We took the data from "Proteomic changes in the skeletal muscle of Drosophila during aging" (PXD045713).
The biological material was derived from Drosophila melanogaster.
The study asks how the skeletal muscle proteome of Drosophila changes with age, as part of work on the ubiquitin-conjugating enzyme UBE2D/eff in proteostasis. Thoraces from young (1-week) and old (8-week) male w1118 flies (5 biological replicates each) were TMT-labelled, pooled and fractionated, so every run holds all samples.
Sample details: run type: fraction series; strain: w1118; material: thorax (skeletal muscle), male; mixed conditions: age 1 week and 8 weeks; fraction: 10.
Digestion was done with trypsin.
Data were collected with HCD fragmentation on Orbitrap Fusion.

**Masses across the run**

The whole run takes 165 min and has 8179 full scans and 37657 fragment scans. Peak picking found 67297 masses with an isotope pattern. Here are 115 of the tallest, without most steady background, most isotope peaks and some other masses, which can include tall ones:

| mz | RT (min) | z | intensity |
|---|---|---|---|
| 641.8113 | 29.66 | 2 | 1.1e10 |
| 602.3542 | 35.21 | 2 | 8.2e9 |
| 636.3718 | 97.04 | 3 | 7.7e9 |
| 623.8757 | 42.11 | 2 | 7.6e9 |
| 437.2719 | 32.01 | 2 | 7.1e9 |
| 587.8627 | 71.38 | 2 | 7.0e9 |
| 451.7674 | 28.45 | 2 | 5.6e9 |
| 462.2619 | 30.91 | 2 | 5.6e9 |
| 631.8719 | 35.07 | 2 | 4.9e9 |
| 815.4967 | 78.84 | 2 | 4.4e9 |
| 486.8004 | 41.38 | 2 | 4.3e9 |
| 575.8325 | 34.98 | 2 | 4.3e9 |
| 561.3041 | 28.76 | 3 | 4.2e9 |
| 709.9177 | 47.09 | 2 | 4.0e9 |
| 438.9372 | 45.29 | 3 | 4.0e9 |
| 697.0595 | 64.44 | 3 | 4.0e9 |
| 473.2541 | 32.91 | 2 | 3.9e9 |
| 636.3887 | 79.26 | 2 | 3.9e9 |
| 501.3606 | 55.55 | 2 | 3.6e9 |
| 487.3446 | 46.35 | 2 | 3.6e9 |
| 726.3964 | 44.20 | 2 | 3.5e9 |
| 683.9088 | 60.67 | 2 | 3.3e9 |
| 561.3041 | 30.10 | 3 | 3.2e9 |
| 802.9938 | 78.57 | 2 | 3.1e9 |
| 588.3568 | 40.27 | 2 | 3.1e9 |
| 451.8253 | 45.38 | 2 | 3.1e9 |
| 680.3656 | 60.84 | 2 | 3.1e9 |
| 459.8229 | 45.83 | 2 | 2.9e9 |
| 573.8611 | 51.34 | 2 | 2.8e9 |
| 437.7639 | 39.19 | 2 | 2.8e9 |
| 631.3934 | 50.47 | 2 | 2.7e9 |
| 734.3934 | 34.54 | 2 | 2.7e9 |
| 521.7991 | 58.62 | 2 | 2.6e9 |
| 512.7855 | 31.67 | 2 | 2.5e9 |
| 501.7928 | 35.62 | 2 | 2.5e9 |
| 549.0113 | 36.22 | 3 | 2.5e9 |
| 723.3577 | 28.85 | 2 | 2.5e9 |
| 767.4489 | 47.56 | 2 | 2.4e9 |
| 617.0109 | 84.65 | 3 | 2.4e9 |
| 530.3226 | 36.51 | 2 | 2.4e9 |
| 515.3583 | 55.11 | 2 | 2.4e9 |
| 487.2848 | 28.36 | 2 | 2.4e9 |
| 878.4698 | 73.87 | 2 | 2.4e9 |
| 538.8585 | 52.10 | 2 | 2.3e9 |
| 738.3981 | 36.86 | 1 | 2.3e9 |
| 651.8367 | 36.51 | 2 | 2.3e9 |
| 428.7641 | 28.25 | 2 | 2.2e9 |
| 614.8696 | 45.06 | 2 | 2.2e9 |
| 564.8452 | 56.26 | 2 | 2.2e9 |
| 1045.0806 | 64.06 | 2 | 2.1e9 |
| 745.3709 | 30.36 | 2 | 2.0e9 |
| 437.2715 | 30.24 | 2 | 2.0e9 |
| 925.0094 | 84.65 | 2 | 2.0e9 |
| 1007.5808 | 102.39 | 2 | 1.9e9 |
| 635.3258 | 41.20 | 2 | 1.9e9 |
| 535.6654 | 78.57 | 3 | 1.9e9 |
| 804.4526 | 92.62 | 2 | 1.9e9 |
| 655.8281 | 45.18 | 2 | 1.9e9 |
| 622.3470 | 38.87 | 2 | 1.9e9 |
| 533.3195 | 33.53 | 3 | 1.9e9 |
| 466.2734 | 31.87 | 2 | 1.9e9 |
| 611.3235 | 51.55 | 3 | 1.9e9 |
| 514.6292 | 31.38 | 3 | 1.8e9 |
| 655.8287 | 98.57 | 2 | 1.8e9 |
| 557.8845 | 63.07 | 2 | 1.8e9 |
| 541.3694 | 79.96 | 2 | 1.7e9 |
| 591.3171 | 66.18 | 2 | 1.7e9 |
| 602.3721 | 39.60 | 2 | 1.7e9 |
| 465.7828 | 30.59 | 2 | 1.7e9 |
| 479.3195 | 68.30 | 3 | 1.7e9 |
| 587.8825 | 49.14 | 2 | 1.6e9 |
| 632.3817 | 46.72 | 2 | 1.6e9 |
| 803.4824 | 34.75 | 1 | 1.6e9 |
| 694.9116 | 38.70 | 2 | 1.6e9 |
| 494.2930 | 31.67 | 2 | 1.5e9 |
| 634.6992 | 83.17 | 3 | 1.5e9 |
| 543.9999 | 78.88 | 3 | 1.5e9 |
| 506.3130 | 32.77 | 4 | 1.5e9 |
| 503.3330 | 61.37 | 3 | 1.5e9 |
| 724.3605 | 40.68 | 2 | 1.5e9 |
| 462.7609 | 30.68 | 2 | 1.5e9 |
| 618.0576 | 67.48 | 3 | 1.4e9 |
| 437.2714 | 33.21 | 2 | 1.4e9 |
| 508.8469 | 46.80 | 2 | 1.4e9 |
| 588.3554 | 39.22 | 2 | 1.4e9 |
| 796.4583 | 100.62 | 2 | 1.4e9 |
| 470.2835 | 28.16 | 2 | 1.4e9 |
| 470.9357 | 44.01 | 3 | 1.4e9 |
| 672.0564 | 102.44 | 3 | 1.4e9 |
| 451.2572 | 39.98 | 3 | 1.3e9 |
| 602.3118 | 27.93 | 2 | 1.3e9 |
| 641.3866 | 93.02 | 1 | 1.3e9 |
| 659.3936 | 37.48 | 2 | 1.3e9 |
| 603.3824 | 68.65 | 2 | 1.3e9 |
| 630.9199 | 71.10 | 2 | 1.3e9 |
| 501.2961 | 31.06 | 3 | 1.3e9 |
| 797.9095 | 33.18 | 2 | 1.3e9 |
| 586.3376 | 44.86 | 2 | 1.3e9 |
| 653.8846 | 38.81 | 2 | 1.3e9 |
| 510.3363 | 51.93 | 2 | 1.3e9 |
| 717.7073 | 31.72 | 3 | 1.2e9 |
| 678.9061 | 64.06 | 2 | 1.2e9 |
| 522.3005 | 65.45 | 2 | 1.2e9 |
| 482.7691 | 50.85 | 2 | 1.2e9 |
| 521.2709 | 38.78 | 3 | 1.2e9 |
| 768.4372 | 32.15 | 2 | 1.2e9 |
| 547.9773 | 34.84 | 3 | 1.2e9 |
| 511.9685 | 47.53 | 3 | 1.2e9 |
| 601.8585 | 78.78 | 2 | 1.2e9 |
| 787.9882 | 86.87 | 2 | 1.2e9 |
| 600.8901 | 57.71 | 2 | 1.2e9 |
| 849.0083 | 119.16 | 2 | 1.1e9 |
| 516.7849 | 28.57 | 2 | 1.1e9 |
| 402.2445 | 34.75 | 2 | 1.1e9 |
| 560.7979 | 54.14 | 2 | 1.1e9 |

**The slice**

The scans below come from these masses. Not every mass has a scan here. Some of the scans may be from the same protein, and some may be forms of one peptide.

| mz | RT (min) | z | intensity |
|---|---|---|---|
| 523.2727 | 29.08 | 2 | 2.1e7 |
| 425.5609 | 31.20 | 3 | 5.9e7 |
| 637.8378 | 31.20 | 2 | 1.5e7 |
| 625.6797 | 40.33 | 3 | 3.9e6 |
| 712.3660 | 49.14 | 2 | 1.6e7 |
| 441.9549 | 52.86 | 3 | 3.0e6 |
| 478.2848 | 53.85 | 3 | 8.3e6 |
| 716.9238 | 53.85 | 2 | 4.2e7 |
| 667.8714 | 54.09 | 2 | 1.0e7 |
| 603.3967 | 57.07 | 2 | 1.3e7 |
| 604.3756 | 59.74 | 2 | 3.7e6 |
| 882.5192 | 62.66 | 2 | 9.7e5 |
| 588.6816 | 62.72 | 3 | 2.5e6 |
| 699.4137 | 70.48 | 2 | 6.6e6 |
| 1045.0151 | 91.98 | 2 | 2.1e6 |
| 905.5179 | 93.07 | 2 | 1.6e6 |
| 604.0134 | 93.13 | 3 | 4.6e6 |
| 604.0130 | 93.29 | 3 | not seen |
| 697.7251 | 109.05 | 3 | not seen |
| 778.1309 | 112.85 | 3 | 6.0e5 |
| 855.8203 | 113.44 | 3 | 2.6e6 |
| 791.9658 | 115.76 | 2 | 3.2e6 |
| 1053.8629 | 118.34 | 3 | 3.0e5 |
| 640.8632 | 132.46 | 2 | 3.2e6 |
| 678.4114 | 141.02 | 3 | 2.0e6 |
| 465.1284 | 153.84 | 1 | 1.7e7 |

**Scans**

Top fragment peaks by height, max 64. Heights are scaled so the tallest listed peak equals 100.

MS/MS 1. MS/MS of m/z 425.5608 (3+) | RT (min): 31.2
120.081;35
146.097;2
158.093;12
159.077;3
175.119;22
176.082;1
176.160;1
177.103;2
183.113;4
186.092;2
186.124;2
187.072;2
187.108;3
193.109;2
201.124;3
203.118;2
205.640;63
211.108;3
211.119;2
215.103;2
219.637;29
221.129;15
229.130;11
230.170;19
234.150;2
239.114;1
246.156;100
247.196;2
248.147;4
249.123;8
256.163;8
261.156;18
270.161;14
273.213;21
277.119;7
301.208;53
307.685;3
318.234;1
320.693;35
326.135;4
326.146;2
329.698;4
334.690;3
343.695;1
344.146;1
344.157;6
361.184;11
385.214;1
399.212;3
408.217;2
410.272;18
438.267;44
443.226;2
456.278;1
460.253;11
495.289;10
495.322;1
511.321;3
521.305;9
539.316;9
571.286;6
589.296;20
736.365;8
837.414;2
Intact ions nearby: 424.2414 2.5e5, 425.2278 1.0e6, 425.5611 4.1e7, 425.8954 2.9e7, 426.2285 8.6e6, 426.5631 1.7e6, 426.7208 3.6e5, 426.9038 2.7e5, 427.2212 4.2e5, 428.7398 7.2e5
Marked peaks:
175.119 y1
246.156 y2
361.184 y3
460.253 y4
589.296 y5
736.365 y6
837.414 y7
301.208 b1
438.267 b2
219.637 b2^2+
539.316 b3
270.161 b3^2+
343.695 b4^2+
408.217 b5^2+
158.093 y1-NH3
229.130 y2-NH3
344.157 y3-NH3
443.226 y4-NH3
571.286 y5-H2O
521.305 b3-H2O
261.156 b3-H2O^2+
334.690 b4-H2O^2+
399.212 b5-H2O^2+
273.213 a1
410.272 a2
511.321 a3
159.077 int. DA-CO
187.072 int. DA
187.108 int. VD-CO
211.119 int. HT-CO
215.103 int. VD
221.129 int. TF-CO
239.114 int. HT
249.123 int. TF
277.119 int. FE
326.135 int. EVD-H2O
344.146 int. EVD
120.081 immonium F
230.170 intact tag
Leading candidate: [+229.1629]-AHTFEVDAR, confident
From: Jitterbug, isoform N (jbug, A0A0B4KFF9)

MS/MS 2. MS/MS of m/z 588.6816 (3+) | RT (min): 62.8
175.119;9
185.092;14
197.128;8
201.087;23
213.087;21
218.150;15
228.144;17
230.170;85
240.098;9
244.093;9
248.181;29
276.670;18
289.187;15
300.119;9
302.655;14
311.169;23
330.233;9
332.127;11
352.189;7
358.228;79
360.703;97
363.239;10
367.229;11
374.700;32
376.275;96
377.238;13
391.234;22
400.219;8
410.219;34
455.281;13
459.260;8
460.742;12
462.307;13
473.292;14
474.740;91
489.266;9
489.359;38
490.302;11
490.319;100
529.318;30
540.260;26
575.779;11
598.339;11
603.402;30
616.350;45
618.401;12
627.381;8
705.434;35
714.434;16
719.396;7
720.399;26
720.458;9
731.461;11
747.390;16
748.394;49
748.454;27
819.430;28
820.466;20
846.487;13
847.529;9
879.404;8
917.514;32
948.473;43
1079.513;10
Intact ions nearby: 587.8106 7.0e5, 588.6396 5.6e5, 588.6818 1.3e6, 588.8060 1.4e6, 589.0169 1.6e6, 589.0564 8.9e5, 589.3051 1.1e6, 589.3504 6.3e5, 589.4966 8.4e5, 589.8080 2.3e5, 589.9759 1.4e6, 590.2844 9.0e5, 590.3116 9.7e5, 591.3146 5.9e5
Marked peaks:
376.275 y1
489.359 y2
618.401 y3
705.434 y4
820.466 y5
917.514 y6
459.260 y6^2+
358.228 b1
455.281 b2
748.454 b5
847.529 b6
598.339 y9-NH3^2+
330.233 a1
720.458 a5
300.119 int. PDS
391.234 int. PPPV
490.302 int. PPPVV
230.170 intact tag
Leading candidate: [+229.1629]-QPPPVVPDSEIK[+229.1629], confident
From: LD05679p (Lipt1, Q8SX78)

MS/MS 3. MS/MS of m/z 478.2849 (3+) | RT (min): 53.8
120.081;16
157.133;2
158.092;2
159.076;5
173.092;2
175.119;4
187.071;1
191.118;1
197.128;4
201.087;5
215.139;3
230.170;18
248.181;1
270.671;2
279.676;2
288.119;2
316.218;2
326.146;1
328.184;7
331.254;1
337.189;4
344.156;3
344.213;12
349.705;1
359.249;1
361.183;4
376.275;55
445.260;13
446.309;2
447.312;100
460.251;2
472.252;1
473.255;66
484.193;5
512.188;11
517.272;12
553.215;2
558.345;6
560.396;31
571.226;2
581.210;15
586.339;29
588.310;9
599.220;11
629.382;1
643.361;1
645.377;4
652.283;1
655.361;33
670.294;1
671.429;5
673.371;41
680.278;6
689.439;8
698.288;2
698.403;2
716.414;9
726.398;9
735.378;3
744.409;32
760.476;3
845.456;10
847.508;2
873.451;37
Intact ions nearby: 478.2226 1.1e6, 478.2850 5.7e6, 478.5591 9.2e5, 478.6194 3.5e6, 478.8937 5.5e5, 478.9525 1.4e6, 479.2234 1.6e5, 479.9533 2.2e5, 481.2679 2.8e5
Marked peaks:
376.275 y1
447.312 y2
560.396 y3
689.439 y4
760.476 y5
847.508 y6
344.213 b1
473.255 b2
586.339 b3
673.371 b4
744.409 b5
873.451 b6
359.249 y1-NH3
671.429 y4-H2O
655.361 b4-H2O
726.398 b5-H2O
316.218 a1
445.260 a2
558.345 a3
645.377 a4
716.414 a5
845.456 a6
159.076 int. SA
173.092 int. AE-CO
201.087 int. AE
288.119 int. SAE
230.170 intact tag
Leading candidate: [+229.1629]-NEISAELAK[+229.1629], confident
From: Angiotensin-converting enzyme (Ance, Q10714)

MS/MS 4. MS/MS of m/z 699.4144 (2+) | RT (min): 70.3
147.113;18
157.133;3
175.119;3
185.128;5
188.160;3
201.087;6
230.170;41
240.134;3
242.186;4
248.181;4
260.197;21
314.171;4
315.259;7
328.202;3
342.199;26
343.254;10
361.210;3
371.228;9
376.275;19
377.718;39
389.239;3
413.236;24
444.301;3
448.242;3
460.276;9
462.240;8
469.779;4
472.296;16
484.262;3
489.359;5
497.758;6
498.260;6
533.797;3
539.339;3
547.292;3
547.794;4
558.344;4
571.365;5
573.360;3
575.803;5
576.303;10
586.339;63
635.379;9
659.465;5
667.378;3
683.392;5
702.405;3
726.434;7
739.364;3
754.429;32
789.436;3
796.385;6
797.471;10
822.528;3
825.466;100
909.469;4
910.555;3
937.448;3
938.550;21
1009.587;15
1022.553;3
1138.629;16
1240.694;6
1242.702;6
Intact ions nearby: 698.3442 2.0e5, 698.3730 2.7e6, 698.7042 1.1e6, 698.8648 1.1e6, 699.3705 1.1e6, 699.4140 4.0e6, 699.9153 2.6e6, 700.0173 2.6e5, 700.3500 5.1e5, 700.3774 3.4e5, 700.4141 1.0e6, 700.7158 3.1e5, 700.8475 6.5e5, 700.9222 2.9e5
Marked peaks:
376.275 y1
489.359 y2
659.465 y4
822.528 y5
361.210 b1
576.303 b3
739.364 b4
796.385 b5
909.469 b6
1022.553 b7
230.170 intact tag
Leading candidate: [+229.1629]-MNTYGILK[+229.1629], probable
From: Not1, isoform H (Not1, A0A0B4LEZ3)

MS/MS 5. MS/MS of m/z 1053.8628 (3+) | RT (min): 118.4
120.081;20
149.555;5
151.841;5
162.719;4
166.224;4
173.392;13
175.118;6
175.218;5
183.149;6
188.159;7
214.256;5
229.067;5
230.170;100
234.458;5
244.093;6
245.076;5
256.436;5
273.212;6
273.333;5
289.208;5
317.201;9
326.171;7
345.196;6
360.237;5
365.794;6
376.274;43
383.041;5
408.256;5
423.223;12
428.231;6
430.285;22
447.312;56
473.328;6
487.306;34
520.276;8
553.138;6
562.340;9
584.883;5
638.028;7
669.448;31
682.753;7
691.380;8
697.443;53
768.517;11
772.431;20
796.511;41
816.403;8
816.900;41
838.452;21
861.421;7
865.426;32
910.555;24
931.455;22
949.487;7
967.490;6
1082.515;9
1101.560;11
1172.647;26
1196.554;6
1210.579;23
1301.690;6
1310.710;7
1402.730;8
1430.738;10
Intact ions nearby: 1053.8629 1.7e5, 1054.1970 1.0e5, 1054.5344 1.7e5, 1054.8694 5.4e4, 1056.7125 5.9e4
Marked peaks:
376.274 y1
447.312 y2
562.340 y3
691.380 y4
838.452 y5
967.490 y6
1082.515 y7
1210.579 y8
816.900 y12^2+
865.426 y13^2+
317.201 b1
430.285 b2
487.306 b3
697.443 b5
796.511 b6
910.555 b7
1172.647 b9
1301.690 b10
1430.738 b11
949.487 y6-H2O
289.208 a1
669.448 a5
768.517 a6
1402.730 a11
244.093 int. DQ
245.076 int. DE
326.171 int. PLD
423.223 int. PPLD
520.276 int. PPPLD
120.081 immonium F
230.170 intact tag
Leading candidate: [+229.1629]-SLGPIVNFDEEPPPLDQDEFEDAK[+229.1629], confident
From: Steroidogenic acute regulatory protein-like (Start1, Q9W145)

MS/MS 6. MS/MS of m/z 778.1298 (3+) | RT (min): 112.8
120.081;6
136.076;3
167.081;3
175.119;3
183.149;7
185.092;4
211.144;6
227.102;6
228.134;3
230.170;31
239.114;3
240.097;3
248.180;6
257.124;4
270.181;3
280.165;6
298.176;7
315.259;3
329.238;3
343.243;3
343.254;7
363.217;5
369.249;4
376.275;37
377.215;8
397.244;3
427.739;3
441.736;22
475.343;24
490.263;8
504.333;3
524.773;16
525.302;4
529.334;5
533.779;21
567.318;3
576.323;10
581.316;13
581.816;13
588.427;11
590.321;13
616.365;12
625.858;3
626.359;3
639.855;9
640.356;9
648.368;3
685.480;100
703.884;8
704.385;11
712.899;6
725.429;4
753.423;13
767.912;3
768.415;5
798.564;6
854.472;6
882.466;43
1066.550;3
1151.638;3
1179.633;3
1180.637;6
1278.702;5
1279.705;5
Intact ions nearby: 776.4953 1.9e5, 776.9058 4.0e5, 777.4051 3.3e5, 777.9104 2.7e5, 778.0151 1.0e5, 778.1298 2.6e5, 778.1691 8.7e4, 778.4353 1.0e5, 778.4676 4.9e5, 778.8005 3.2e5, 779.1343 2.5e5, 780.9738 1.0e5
Marked peaks:
376.275 y1
475.343 y2
588.427 y3
685.480 y4
343.243 y4^2+
798.564 y5
343.254 b1
529.334 b2
616.365 b3
753.423 b4
377.215 b4^2+
882.466 b5
441.736 b5^2+
490.263 b6^2+
1066.550 b7
533.779 b7^2+
1179.633 b8
590.321 b8^2+
1278.702 b9
639.855 b9^2+
703.884 b10^2+
767.912 b11^2+
524.773 b7-H2O^2+
581.316 b8-H2O^2+
315.259 a1
725.429 a4
854.472 a5
1151.638 a8
167.081 int. PS-H2O
183.149 int. IP-CO
185.092 int. PS
211.144 int. IP
227.102 int. EP
228.134 int. VQ
257.124 int. QQ
280.165 int. PSL-H2O
298.176 int. PSL
397.244 int. PSLV
525.302 int. PSLVQ
230.170 intact tag
581.816 b8-H2O^2+ isotope
640.356 b9^2+ isotope
704.385 b10^2+ isotope
768.415 b11^2+ isotope
1279.705 b9 isotope
Leading candidate: [+229.1629]-LWSHEPSLVQQIPLVK[+229.1629], confident
From: Ligatin (eIF2D, Q9GU72)

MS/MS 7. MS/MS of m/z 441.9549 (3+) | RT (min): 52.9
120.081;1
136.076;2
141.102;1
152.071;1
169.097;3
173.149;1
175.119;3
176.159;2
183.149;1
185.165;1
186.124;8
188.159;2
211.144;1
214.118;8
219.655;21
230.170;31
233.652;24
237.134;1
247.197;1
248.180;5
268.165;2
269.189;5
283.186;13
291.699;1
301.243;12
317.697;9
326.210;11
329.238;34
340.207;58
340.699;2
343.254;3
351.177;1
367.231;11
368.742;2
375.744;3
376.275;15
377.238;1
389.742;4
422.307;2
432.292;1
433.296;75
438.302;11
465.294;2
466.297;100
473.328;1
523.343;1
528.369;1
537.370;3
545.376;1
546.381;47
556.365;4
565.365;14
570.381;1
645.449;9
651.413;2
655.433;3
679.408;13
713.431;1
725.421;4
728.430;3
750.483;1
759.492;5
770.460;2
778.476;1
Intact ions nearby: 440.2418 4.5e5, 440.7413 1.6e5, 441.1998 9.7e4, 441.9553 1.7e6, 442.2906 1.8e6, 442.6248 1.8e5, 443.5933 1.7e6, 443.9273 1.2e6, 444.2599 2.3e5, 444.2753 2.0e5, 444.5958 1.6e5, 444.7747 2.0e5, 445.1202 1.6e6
Marked peaks:
376.275 y1
433.296 y2
546.381 y3
645.449 y4
759.492 y5
329.238 b1
466.297 b2
233.652 b2^2+
565.365 b3
283.186 b3^2+
679.408 b4
340.207 b4^2+
778.476 b5
389.742 b5^2+
528.369 y3-H2O
301.243 a1
438.302 a2
537.370 a3
651.413 a4
750.483 a5
186.124 int. VN-CO
214.118 int. VN
237.134 int. HV
351.177 int. HVN
230.170 intact tag
Leading candidate: [+229.1629]-VHVNVLGK[+229.1629], confident
From: Glutamine-dependent NAD(+) synthetase (Nadsyn, Q9VYA0)

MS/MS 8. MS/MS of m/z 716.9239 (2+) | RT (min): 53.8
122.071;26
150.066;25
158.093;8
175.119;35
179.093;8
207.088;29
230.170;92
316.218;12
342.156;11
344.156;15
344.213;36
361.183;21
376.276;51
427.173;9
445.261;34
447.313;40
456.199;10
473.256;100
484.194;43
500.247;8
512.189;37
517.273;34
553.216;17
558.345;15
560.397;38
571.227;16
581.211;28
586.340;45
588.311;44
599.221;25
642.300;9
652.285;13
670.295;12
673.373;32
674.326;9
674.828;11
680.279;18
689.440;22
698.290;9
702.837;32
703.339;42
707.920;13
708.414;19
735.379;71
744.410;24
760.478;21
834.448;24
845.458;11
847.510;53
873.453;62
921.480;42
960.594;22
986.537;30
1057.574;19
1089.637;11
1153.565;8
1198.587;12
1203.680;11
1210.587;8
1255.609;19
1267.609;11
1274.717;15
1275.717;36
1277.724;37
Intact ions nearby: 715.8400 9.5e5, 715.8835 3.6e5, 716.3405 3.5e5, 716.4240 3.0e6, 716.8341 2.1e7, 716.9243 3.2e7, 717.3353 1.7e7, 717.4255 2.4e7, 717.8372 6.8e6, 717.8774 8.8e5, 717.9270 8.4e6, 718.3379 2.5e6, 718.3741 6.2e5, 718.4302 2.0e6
Same neutral mass as scan 3, at another charge and at about the same time. Shared peaks include scan 3's b5, b6, y1, y2, y3, y4, y5 and y6.
Marked peaks:
376.276 y1
447.313 y2
560.397 y3
689.440 y4
760.478 y5
847.510 y6
960.594 y7
1089.637 y8
344.213 b1
473.256 b2
586.340 b3
673.373 b4
744.410 b5
873.453 b6
986.537 b7
1057.574 b8
316.218 a1
445.261 a2
558.345 a3
845.458 a6
707.920 precursor-H2O^2+
708.414 precursor-NH3^2+
230.170 intact tag
Leading candidate: [+229.1629]-NEISAELAK[+229.1629], confident
From: Angiotensin-converting enzyme (Ance, Q10714)

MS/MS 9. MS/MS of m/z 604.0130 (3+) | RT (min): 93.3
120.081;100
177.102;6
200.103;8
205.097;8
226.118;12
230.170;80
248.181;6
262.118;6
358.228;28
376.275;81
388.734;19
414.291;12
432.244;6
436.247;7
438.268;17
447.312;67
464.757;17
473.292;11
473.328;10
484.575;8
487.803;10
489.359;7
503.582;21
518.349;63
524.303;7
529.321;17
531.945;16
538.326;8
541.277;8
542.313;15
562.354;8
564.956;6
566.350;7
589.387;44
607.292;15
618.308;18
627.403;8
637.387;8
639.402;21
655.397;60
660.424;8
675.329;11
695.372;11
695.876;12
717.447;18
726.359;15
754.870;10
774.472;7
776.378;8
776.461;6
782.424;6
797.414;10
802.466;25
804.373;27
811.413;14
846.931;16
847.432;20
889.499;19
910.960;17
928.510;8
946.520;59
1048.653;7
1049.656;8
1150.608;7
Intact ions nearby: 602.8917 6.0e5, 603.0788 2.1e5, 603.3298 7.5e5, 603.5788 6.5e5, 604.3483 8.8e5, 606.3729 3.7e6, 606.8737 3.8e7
Marked peaks:
376.275 y1
447.312 y2
518.349 y3
589.387 y4
660.424 y5
717.447 y6
358.228 b1
542.313 b3
655.397 b4
802.466 b5
889.499 b6
946.520 b7
1150.608 b9
524.303 b3-H2O
637.387 b4-H2O
928.510 b7-H2O
627.403 a4
774.472 a5
177.102 int. GF-CO
200.103 int. GAA
205.097 int. GF
262.118 int. GFG
120.081 immonium F
230.170 intact tag
Leading candidate: [+229.1629]-QPSLFSGFGAAAAK[+229.1629], confident
From: Nuclear pore complex protein Nup214 (Nup214, Q9W1X4)

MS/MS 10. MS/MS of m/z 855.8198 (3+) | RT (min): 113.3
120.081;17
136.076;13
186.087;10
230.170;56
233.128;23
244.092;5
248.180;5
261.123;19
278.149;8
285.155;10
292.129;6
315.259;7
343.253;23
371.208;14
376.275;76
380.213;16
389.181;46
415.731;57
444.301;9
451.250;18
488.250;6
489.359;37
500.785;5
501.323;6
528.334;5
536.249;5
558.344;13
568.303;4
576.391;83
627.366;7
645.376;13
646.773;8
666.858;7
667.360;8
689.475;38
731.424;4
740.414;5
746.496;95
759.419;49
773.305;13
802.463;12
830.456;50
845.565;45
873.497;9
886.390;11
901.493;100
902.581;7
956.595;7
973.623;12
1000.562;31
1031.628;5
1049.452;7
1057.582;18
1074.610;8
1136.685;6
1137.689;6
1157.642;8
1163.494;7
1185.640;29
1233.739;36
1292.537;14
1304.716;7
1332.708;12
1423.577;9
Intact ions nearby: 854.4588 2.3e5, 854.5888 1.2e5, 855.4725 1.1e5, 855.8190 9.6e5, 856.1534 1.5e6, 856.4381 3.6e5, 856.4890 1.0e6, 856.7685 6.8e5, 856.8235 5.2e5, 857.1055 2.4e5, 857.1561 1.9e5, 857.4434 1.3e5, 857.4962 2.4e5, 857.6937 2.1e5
Marked peaks:
376.275 y1
489.359 y2
576.391 y3
689.475 y4
746.496 y5
845.565 y6
973.623 y7
1136.685 y8
1233.739 y9
343.253 b1
444.301 b2
501.323 b3
558.344 b4
645.376 b5
759.419 b6
830.456 b7
901.493 b8
1000.562 b9
1057.582 b10
1185.640 b11
1332.708 b12
956.595 y7-NH3
627.366 b5-H2O
315.259 a1
731.424 a6
802.463 a7
873.497 a8
1157.642 a11
1304.716 a12
186.087 int. NA
233.128 int. PY-CO
261.123 int. PY
285.155 int. VGQ
292.129 int. YQ
389.181 int. PYQ
488.250 int. PYQV
536.249 int. QFPY
120.081 immonium F
136.076 immonium Y
230.170 intact tag
1137.689 y8 isotope
Leading candidate: [+229.1629]-ITGGSNAAVGQFPYQVGLSLK[+229.1629], confident
From: RE74144p (Jon65Aiv, Q8SYB5)

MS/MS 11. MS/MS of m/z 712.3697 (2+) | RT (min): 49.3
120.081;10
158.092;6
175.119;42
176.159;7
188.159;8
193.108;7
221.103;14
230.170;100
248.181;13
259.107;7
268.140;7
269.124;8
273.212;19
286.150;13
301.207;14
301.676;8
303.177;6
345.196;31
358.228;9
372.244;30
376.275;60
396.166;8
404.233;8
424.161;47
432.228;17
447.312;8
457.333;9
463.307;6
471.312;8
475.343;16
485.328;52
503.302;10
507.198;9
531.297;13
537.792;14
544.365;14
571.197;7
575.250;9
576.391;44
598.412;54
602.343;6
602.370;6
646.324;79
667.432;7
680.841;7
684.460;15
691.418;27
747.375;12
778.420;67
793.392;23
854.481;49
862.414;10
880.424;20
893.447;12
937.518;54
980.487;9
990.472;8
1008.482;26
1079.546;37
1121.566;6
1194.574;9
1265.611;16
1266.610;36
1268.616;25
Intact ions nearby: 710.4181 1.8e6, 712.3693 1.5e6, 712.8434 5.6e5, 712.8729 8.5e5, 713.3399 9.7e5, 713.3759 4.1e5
Marked peaks:
175.119 y1
303.177 y2
778.420 y6
893.447 y7
1079.546 y9
345.196 b1
432.228 b2
531.297 b3
646.324 b4
793.392 b5
880.424 b6
1008.482 b7
1121.566 b8
158.092 y1-NH3
286.150 y2-NH3
862.414 b6-H2O
990.472 b7-H2O
404.233 a2
503.302 a3
980.487 a7
120.081 immonium F
230.170 intact tag
Leading candidate: [+229.1629]-DSVDFSQLQR, confident
From: GH24245p (Dmel\CG4610, Q9W245)

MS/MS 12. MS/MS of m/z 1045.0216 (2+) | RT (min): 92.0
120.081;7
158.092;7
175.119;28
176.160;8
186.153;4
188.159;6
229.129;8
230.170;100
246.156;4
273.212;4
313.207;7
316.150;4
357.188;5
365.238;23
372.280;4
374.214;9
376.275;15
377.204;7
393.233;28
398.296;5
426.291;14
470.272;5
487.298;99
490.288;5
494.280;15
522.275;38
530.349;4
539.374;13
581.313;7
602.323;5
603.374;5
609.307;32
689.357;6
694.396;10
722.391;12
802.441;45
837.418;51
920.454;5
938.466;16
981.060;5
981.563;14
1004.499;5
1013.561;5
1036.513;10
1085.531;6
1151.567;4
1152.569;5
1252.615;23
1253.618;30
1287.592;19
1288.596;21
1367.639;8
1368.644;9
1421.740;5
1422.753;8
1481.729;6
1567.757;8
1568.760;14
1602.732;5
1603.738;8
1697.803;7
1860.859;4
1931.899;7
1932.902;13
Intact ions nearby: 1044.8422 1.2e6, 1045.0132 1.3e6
Marked peaks:
175.119 y1
246.156 y2
374.214 y4
487.298 y5
602.323 y6
689.357 y7
802.441 y8
1004.499 y10
1151.567 y11
1252.615 y12
1367.639 y13
1567.757 y15
393.233 b1
522.275 b2
609.307 b3
722.391 b4
837.418 b5
938.466 b6
1085.531 b7
1287.592 b9
1602.732 b12
158.092 y1-NH3
229.129 y2-NH3
357.188 y4-NH3
470.272 y5-NH3
920.454 b6-H2O
1697.803 b13-H2O
365.238 a1
494.280 a2
581.313 a3
694.396 a4
316.150 int. SID
120.081 immonium F
230.170 intact tag
1152.569 y11 isotope
1253.618 y12 isotope
1288.596 b9 isotope
1368.644 y13 isotope
1568.760 y15 isotope
1603.738 b12 isotope
Leading candidate: [+229.1629]-YESIDTFSDISDLGAAR, confident
From: GH16847p (Tbc1d8-9, Q9VP46)

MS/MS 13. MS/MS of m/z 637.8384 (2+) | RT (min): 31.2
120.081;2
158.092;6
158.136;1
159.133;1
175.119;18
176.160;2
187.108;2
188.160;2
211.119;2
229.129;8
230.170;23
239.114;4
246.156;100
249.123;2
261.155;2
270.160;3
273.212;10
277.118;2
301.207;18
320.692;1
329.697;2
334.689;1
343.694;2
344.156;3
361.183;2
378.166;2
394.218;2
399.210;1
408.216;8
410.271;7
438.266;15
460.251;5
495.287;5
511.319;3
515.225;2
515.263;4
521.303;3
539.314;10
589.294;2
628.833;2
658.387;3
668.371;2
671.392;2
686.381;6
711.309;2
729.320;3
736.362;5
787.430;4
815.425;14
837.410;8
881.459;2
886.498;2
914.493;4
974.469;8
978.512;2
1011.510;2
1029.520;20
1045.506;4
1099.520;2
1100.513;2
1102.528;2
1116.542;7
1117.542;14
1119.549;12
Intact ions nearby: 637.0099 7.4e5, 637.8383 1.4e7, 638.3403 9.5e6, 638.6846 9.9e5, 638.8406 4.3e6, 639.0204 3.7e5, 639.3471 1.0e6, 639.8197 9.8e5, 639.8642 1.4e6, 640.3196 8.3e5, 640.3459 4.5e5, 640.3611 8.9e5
The same neutral mass as scan 1, in a different charge state and at about the same time. The peaks in common include scan 1's b5^2+, y1, y2, y3, y4, y5, y6 and y7.
Marked peaks:
175.119 y1
246.156 y2
361.183 y3
460.251 y4
589.294 y5
736.362 y6
837.410 y7
974.469 y8
301.207 b1
438.266 b2
539.314 b3
686.381 b4
343.694 b4^2+
815.425 b5
408.216 b5^2+
914.493 b6
1029.520 b7
515.263 b7^2+
158.092 y1-NH3
229.129 y2-NH3
344.156 y3-NH3
521.303 b3-H2O
668.371 b4-H2O
334.689 b4-H2O^2+
399.210 b5-H2O^2+
1011.510 b7-H2O
273.212 a1
410.271 a2
511.319 a3
658.387 a4
787.430 a5
886.498 a6
628.833 precursor-H2O^2+
211.119 int. HT-CO
239.114 int. HT
249.123 int. TF
277.118 int. FE
378.166 int. TFE
515.225 int. HTFE
120.081 immonium F
230.170 intact tag
Leading candidate: [+229.1629]-AHTFEVDAR, confident
From: Jitterbug, isoform N (jbug, A0A0B4KFF9)

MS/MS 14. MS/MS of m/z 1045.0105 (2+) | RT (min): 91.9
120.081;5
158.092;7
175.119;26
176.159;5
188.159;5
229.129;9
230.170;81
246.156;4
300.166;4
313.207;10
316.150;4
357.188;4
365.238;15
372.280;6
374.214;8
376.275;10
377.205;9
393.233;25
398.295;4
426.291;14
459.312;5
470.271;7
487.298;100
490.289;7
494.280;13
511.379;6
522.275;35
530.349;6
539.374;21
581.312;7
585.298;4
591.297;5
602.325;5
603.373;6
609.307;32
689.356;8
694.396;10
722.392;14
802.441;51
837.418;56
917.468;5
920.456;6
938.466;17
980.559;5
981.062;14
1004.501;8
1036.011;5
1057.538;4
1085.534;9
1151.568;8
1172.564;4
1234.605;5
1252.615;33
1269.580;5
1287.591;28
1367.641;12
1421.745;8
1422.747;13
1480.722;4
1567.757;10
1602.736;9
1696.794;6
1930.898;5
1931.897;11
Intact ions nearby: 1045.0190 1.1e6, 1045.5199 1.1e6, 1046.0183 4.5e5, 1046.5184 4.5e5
Same precursor as scan 12 and at about the same time. The peaks in common include scan 12's y6, y7, y8, y10, y11, y12, y13 and y15.
Marked peaks:
175.119 y1
246.156 y2
374.214 y4
487.298 y5
602.325 y6
689.356 y7
802.441 y8
917.468 y9
1004.501 y10
1151.568 y11
1252.615 y12
1367.641 y13
1480.722 y14
1567.757 y15
1696.794 y16
393.233 b1
522.275 b2
609.307 b3
722.392 b4
837.418 b5
938.466 b6
1085.534 b7
1172.564 b8
1287.591 b9
1602.736 b12
158.092 y1-NH3
229.129 y2-NH3
300.166 y3-NH3
357.188 y4-NH3
470.271 y5-NH3
585.298 y6-NH3
1234.605 y12-H2O
591.297 b3-H2O
920.456 b6-H2O
1269.580 b9-H2O
365.238 a1
494.280 a2
581.312 a3
694.396 a4
1057.538 a7
1036.011 precursor-H2O^2+
316.150 int. SID
120.081 immonium F
230.170 intact tag
Leading candidate: [+229.1629]-YESIDTFSDISDLGAAR, probable
From: GH16847p (Tbc1d8-9, Q9VP46)

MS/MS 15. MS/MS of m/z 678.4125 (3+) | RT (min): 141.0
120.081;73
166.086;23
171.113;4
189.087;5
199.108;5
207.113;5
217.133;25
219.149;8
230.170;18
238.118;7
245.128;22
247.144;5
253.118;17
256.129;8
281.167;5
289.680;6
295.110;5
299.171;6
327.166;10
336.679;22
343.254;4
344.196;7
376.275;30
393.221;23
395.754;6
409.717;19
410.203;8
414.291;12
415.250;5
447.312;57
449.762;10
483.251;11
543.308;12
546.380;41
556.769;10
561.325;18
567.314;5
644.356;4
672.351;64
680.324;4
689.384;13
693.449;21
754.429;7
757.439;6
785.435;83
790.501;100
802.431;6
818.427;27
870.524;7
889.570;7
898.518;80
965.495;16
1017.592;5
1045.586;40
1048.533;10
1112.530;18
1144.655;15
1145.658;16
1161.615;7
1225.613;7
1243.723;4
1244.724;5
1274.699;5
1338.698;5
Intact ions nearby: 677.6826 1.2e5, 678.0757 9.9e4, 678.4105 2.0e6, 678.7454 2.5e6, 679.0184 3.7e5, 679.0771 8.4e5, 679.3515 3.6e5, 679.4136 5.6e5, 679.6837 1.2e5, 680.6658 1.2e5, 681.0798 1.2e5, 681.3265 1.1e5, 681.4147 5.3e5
Marked peaks:
376.275 y1
447.312 y2
546.380 y3
693.449 y4
790.501 y5
395.754 y5^2+
889.570 y6
415.250 b2
543.308 b3
672.351 b4
785.435 b5
898.518 b6
1045.586 b7
1144.655 b8
1243.723 b9
644.356 a4
757.439 a5
870.524 a6
1017.592 a7
171.113 int. VA
217.133 int. PF-CO
219.149 int. FV-CO
245.128 int. PF
247.144 int. FV
344.196 int. VPF
120.081 immonium F
230.170 intact tag
1145.658 b8 isotope
1244.724 b9 isotope
Leading candidate: [+229.1629]-GQQELLFVVPFVAK[+229.1629], confident
From: Not1, isoform H (Not1, A0A0B4LEZ3)

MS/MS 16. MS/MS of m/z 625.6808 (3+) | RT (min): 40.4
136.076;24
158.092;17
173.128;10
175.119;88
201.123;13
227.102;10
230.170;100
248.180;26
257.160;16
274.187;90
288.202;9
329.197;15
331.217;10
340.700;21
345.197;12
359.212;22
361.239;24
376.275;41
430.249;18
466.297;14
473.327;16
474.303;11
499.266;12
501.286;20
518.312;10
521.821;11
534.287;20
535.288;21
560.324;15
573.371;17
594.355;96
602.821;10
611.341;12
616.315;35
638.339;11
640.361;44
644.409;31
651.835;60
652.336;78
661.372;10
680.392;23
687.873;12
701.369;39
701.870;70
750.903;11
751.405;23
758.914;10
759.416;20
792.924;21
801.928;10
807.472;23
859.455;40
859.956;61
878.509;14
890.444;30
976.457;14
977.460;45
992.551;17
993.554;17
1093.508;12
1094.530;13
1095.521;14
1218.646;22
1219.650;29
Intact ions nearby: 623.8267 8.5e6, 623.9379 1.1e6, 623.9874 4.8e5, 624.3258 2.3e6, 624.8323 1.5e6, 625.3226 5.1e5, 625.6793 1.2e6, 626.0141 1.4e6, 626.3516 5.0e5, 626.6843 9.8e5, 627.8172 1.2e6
Marked peaks:
175.119 y1
274.187 y2
474.303 y4
573.371 y5
644.409 y6
807.472 y7
878.509 y8
992.551 y9
1218.646 y11
687.873 y12^2+
758.914 y14^2+
359.212 b1
430.249 b2
501.286 b3
329.197 b4^2+
499.266 b7^2+
616.315 b9^2+
651.835 b10^2+
701.369 b11^2+
750.903 b12^2+
158.092 y1-NH3
257.160 y2-NH3
640.361 b4-NH3
331.217 a1
173.128 int. VT-CO
201.123 int. VT
227.102 int. PE
136.076 immonium Y
230.170 intact tag
652.336 b10^2+ isotope
993.554 y9 isotope
1219.650 y11 isotope
Leading candidate: [+229.1629]-EAARPENAYAVVTVR, confident
From: IP09724p (Dmel\CG15877, Q9W019)

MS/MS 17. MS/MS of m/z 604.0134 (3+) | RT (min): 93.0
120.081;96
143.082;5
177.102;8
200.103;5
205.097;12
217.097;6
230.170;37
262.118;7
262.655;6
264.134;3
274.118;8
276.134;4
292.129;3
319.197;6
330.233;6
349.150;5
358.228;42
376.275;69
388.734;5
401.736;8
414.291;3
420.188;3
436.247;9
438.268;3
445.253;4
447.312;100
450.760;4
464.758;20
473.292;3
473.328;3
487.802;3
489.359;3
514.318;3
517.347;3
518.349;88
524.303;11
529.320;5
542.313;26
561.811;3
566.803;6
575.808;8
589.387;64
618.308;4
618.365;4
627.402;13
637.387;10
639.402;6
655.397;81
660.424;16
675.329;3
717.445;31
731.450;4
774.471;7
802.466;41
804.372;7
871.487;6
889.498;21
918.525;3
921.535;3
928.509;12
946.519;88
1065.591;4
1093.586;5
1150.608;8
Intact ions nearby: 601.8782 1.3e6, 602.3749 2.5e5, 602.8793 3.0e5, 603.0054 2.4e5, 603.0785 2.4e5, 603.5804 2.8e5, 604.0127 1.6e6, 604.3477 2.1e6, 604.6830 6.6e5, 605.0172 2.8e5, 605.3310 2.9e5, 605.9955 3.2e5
The same precursor as scan 9 and at about the same time. Recurring here: scan 9's b7, b9, y1, y2, y3, y4, y5 and y6.
Marked peaks:
376.275 y1
447.312 y2
518.349 y3
589.387 y4
660.424 y5
717.445 y6
921.535 y8
358.228 b1
542.313 b3
655.397 b4
802.466 b5
889.498 b6
946.519 b7
1093.586 b8
1150.608 b9
524.303 b3-H2O
637.387 b4-H2O
871.487 b6-H2O
928.509 b7-H2O
330.233 a1
514.318 a3
627.402 a4
774.471 a5
918.525 a7
1065.591 a8
143.082 int. AA
177.102 int. GF-CO
200.103 int. GAA
205.097 int. GF
262.118 int. GFG
274.118 int. FSG-H2O
276.134 int. FGA
292.129 int. FSG
349.150 int. SGFG
120.081 immonium F
230.170 intact tag
Leading candidate: [+229.1629]-QPSLFSGFGAAAAK[+229.1629], confident
From: Nuclear pore complex protein Nup214 (Nup214, Q9W1X4)

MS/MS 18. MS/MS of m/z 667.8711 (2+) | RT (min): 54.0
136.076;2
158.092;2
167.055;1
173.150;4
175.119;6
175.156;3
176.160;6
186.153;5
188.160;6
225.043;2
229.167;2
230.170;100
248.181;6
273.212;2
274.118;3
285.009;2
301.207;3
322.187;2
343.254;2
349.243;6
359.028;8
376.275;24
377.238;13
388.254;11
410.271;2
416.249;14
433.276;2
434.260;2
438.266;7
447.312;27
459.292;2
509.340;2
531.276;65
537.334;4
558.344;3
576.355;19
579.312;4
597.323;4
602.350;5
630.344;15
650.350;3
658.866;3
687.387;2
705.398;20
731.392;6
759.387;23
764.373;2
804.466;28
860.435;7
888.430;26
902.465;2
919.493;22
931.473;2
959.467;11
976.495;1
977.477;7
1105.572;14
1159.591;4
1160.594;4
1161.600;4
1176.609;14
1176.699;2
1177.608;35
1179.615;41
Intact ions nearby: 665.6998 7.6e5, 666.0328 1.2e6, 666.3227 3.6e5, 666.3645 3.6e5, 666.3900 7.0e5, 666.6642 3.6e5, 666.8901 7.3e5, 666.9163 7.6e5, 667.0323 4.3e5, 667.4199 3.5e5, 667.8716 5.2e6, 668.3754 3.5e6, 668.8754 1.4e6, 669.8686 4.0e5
Marked peaks:
376.275 y1
447.312 y2
576.355 y3
705.398 y4
804.466 y5
919.493 y6
416.249 b1
531.276 b2
630.344 b3
759.387 b4
888.430 b5
959.467 b6
558.344 y3-H2O
687.387 y4-H2O
902.465 y6-NH3
388.254 a1
602.350 a3
731.392 a4
860.435 a5
931.473 a6
658.866 precursor-H2O^2+
230.170 intact tag
Leading candidate: [+229.1629]-WDVEEAK[+229.1629], confident
From: SD04017p (Dmel\CG1902, Q7K1M4)

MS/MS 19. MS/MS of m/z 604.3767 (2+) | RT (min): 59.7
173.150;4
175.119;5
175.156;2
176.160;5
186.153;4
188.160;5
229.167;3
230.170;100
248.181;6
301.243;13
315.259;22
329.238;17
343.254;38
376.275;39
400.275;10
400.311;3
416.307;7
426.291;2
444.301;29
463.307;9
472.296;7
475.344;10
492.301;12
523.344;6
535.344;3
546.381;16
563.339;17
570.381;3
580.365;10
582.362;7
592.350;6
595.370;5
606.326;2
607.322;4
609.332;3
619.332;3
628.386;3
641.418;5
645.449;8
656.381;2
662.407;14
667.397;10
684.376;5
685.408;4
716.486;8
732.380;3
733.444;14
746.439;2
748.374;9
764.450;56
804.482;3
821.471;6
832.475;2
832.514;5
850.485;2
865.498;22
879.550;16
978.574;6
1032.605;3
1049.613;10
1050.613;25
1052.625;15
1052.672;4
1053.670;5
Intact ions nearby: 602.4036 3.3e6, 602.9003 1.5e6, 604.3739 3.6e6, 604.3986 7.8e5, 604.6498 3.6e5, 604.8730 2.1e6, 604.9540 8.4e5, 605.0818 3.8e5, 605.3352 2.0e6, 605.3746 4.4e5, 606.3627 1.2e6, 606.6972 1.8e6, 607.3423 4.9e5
Marked peaks:
376.275 y1
523.344 y2
580.365 y3
667.397 y4
764.450 y5
865.498 y6
343.254 b1
444.301 b2
628.386 b4
685.408 b5
832.475 b6
563.339 y3-NH3
746.439 y5-H2O
426.291 b2-H2O
315.259 a1
416.307 a2
804.482 a6
595.370 precursor-H2O^2+
230.170 intact tag
Leading candidate: [+229.1629]-LTPSGFK[+229.1629], confident
From: GPI mannosyltransferase 2 (PIG-V, Q9V7W1)

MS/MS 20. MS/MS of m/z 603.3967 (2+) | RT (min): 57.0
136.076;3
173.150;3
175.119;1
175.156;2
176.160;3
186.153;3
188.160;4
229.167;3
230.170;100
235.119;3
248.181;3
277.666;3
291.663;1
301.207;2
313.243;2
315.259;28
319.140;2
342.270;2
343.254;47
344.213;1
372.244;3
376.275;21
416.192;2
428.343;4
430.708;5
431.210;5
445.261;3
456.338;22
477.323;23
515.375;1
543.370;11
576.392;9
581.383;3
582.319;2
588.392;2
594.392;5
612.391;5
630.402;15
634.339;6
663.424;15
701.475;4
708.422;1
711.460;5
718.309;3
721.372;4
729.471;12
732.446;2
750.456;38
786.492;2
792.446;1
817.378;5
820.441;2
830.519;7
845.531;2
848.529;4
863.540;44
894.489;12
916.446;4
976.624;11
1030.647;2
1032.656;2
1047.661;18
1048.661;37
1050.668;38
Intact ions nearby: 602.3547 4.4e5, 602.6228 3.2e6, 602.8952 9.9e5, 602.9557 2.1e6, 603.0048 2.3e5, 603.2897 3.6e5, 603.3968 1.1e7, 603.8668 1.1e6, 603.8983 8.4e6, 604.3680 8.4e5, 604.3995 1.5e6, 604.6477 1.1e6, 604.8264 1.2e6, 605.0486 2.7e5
Marked peaks:
376.275 y1
477.323 y2
576.392 y3
663.424 y4
750.456 y5
863.540 y6
343.254 b1
456.338 b2
543.370 b3
630.402 b4
729.471 b5
830.519 b6
732.446 y5-H2O
845.531 y6-H2O
612.391 b4-H2O
711.460 b5-H2O
315.259 a1
428.343 a2
515.375 a3
701.475 a5
594.392 precursor-H2O^2+
230.170 intact tag
Leading candidate: [+229.1629]-IISSVTK[+229.1629], confident
From: E3 ubiquitin-protein ligase Nedd-4 (Nedd4, Q9VVI3)

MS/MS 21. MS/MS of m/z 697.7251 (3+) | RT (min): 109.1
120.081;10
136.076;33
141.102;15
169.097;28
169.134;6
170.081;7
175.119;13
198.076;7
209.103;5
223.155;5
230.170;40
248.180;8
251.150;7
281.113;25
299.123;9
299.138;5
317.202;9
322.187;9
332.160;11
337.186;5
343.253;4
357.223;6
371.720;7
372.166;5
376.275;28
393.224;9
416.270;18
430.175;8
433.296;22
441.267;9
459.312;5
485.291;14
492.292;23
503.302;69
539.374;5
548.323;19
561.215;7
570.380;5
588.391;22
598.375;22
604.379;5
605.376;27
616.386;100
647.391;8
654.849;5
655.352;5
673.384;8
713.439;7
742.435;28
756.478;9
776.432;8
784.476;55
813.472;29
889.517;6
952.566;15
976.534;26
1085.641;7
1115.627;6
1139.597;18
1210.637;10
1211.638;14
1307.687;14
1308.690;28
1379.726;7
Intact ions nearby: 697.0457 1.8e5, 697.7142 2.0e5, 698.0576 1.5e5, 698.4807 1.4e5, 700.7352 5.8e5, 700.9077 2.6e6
Marked peaks:
175.119 y1
322.187 y2
393.224 y3
492.292 y4
605.376 y5
742.435 y6
371.720 y6^2+
813.472 y7
976.534 y8
1139.597 y9
1210.637 y10
1307.687 y11
317.202 b1
416.270 b2
503.302 b3
616.386 b4
713.439 b5
784.476 b6
952.566 b8
1115.627 b9
485.291 b3-H2O
598.375 b4-H2O
588.391 a4
756.478 a6
141.102 int. PA-CO
169.097 int. PA
209.103 int. AH
223.155 int. HL-CO
251.150 int. HL
332.160 int. PAY
337.186 int. PAPA
372.166 int. YAH
120.081 immonium F
136.076 immonium Y
230.170 intact tag
1211.638 y10 isotope
Leading candidate: [+229.1629]-SVSIPAPAYYAHLVAFR, confident
From: Protein argonaute-1 (AGO1, Q32KD4)

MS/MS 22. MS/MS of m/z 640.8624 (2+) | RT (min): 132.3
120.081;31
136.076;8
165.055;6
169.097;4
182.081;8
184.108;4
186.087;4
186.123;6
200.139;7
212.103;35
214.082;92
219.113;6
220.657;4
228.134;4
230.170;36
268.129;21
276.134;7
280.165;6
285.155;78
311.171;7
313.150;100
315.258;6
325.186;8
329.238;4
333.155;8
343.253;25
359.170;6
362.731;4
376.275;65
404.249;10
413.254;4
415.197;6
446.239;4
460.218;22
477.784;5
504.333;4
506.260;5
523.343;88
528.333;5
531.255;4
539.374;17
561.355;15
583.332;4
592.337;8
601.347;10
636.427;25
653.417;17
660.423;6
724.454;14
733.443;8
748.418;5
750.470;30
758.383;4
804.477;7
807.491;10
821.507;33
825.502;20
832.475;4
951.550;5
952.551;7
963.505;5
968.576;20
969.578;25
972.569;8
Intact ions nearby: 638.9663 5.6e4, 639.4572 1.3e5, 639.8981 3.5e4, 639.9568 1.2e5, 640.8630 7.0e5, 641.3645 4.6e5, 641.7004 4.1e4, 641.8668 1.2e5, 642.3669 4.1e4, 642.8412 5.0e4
Marked peaks:
376.275 y1
523.343 y2
636.427 y3
750.470 y4
821.507 y5
968.576 y6
214.082 b2
313.150 b3
460.218 b4
531.255 b5
758.383 b7
733.443 y4-NH3
804.477 y5-NH3
951.550 y6-NH3
186.087 a2
285.155 a3
200.139 int. NL-CO
219.113 int. FA
228.134 int. NL
333.155 int. FAN
446.239 int. FANL
120.081 immonium F
230.170 intact tag
Leading candidate: [+42.0106]-GNVFANLFK[+229.1629], confident
From: ADP-ribosylation factor 1 (Arf1, P61209)

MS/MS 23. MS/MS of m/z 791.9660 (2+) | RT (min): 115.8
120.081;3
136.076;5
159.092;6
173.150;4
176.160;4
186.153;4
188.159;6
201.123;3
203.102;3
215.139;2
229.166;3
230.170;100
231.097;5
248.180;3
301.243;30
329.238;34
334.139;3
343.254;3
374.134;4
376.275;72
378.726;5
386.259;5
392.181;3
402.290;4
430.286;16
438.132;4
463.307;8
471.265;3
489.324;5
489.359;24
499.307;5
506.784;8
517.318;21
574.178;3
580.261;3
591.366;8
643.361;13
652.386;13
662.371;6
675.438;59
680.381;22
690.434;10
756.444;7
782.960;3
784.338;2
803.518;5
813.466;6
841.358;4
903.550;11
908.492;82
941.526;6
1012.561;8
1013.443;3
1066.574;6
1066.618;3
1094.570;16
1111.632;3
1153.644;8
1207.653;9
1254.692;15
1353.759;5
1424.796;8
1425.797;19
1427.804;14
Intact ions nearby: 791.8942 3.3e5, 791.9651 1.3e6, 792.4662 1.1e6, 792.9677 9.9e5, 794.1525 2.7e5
Marked peaks:
376.275 y1
489.359 y2
675.438 y3
903.550 y5
1066.618 y6
1153.644 y7
1254.692 y8
329.238 b1
430.286 b2
517.318 b3
680.381 b4
908.492 b6
1094.570 b7
1207.653 b8
499.307 b3-H2O
662.371 b4-H2O
301.243 a1
402.290 a2
489.324 a3
652.386 a4
1066.574 a7
782.960 precursor-H2O^2+
392.181 int. YLD
136.076 immonium Y
159.092 immonium W
230.170 intact tag
Leading candidate: [+229.1629]-VTSYLDWIK[+229.1629], confident
From: RE74144p (Jon65Aiv, Q8SYB5)

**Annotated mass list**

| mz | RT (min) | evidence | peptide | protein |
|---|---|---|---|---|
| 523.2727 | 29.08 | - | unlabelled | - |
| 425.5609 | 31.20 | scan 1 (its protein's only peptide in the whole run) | [+229.1629]-AHTFEVDAR | jbug (rests on one peptide) |
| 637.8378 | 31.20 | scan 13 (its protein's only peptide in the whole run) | [+229.1629]-AHTFEVDAR | jbug (rests on one peptide) |
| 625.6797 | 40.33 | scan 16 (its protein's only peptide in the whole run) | [+229.1629]-EAARPENAYAVVTVR | IP09724p (Q9W019) (rests on one peptide) |
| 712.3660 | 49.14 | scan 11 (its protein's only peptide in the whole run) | [+229.1629]-DSVDFSQLQR | GH24245p (Q9W245) (rests on one peptide) |
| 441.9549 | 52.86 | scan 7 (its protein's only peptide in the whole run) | [+229.1629]-VHVNVLGK[+229.1629] | Nadsyn (rests on one peptide) |
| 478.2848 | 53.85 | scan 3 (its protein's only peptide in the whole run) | [+229.1629]-NEISAELAK[+229.1629] | Ance (rests on one peptide) |
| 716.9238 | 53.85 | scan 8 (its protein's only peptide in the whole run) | [+229.1629]-NEISAELAK[+229.1629] | Ance (rests on one peptide) |
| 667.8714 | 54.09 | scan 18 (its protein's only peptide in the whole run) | [+229.1629]-WDVEEAK[+229.1629] | SD04017p (Q7K1M4) (rests on one peptide) |
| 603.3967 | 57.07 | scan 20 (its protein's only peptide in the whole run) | [+229.1629]-IISSVTK[+229.1629] | Nedd4 (rests on one peptide) |
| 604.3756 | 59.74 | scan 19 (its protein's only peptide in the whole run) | [+229.1629]-LTPSGFK[+229.1629] | PIG-V (rests on one peptide) |
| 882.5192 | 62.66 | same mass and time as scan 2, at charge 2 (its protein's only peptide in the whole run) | [+229.1629]-QPPPVVPDSEIK[+229.1629] | Lipt1 (rests on one peptide) |
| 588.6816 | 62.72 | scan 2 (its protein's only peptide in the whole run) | [+229.1629]-QPPPVVPDSEIK[+229.1629] | Lipt1 (rests on one peptide) |
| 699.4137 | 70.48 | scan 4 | [+229.1629]-MNTYGILK[+229.1629] | Not1 |
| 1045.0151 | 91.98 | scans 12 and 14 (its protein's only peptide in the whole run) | [+229.1629]-YESIDTFSDISDLGAAR | Tbc1d8-9 (rests on one peptide) |
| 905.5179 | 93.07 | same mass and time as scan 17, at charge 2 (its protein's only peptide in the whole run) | [+229.1629]-QPSLFSGFGAAAAK[+229.1629] | Nup214 (rests on one peptide) |
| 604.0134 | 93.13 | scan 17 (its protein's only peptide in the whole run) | [+229.1629]-QPSLFSGFGAAAAK[+229.1629] | Nup214 (rests on one peptide) |
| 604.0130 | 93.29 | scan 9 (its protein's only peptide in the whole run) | [+229.1629]-QPSLFSGFGAAAAK[+229.1629] | Nup214 (rests on one peptide) |
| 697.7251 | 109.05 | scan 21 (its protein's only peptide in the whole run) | [+229.1629]-SVSIPAPAYYAHLVAFR | AGO1 (rests on one peptide) |
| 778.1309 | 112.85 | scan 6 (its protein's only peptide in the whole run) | [+229.1629]-LWSHEPSLVQQIPLVK[+229.1629] | eIF2D (rests on one peptide) |
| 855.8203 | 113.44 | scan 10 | [+229.1629]-ITGGSNAAVGQFPYQVGLSLK[+229.1629] | Jon65Aiv |
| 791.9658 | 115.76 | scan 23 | [+229.1629]-VTSYLDWIK[+229.1629] | Jon65Aiv |
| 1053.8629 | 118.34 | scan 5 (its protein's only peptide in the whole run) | [+229.1629]-SLGPIVNFDEEPPPLDQDEFEDAK[+229.1629] | Start1 (rests on one peptide) |
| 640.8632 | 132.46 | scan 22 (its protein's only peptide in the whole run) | [+42.0106]-GNVFANLFK[+229.1629] | Arf1 (rests on one peptide) |
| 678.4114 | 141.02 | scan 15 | [+229.1629]-GQQELLFVVPFVAK[+229.1629] | Not1 |
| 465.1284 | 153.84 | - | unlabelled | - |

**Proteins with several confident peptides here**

- Scans 4 and 15: 2 peptides of Not1, isoform H (Not1, A0A0B4LEZ3). These scans cover residues 1293-1306 and 2011-2018 of its 2511 residues.
- Scans 10 and 23: 2 peptides of RE74144p (Jon65Aiv, Q8SYB5). These scans cover residues 38-58 and 258-266 of its 281 residues.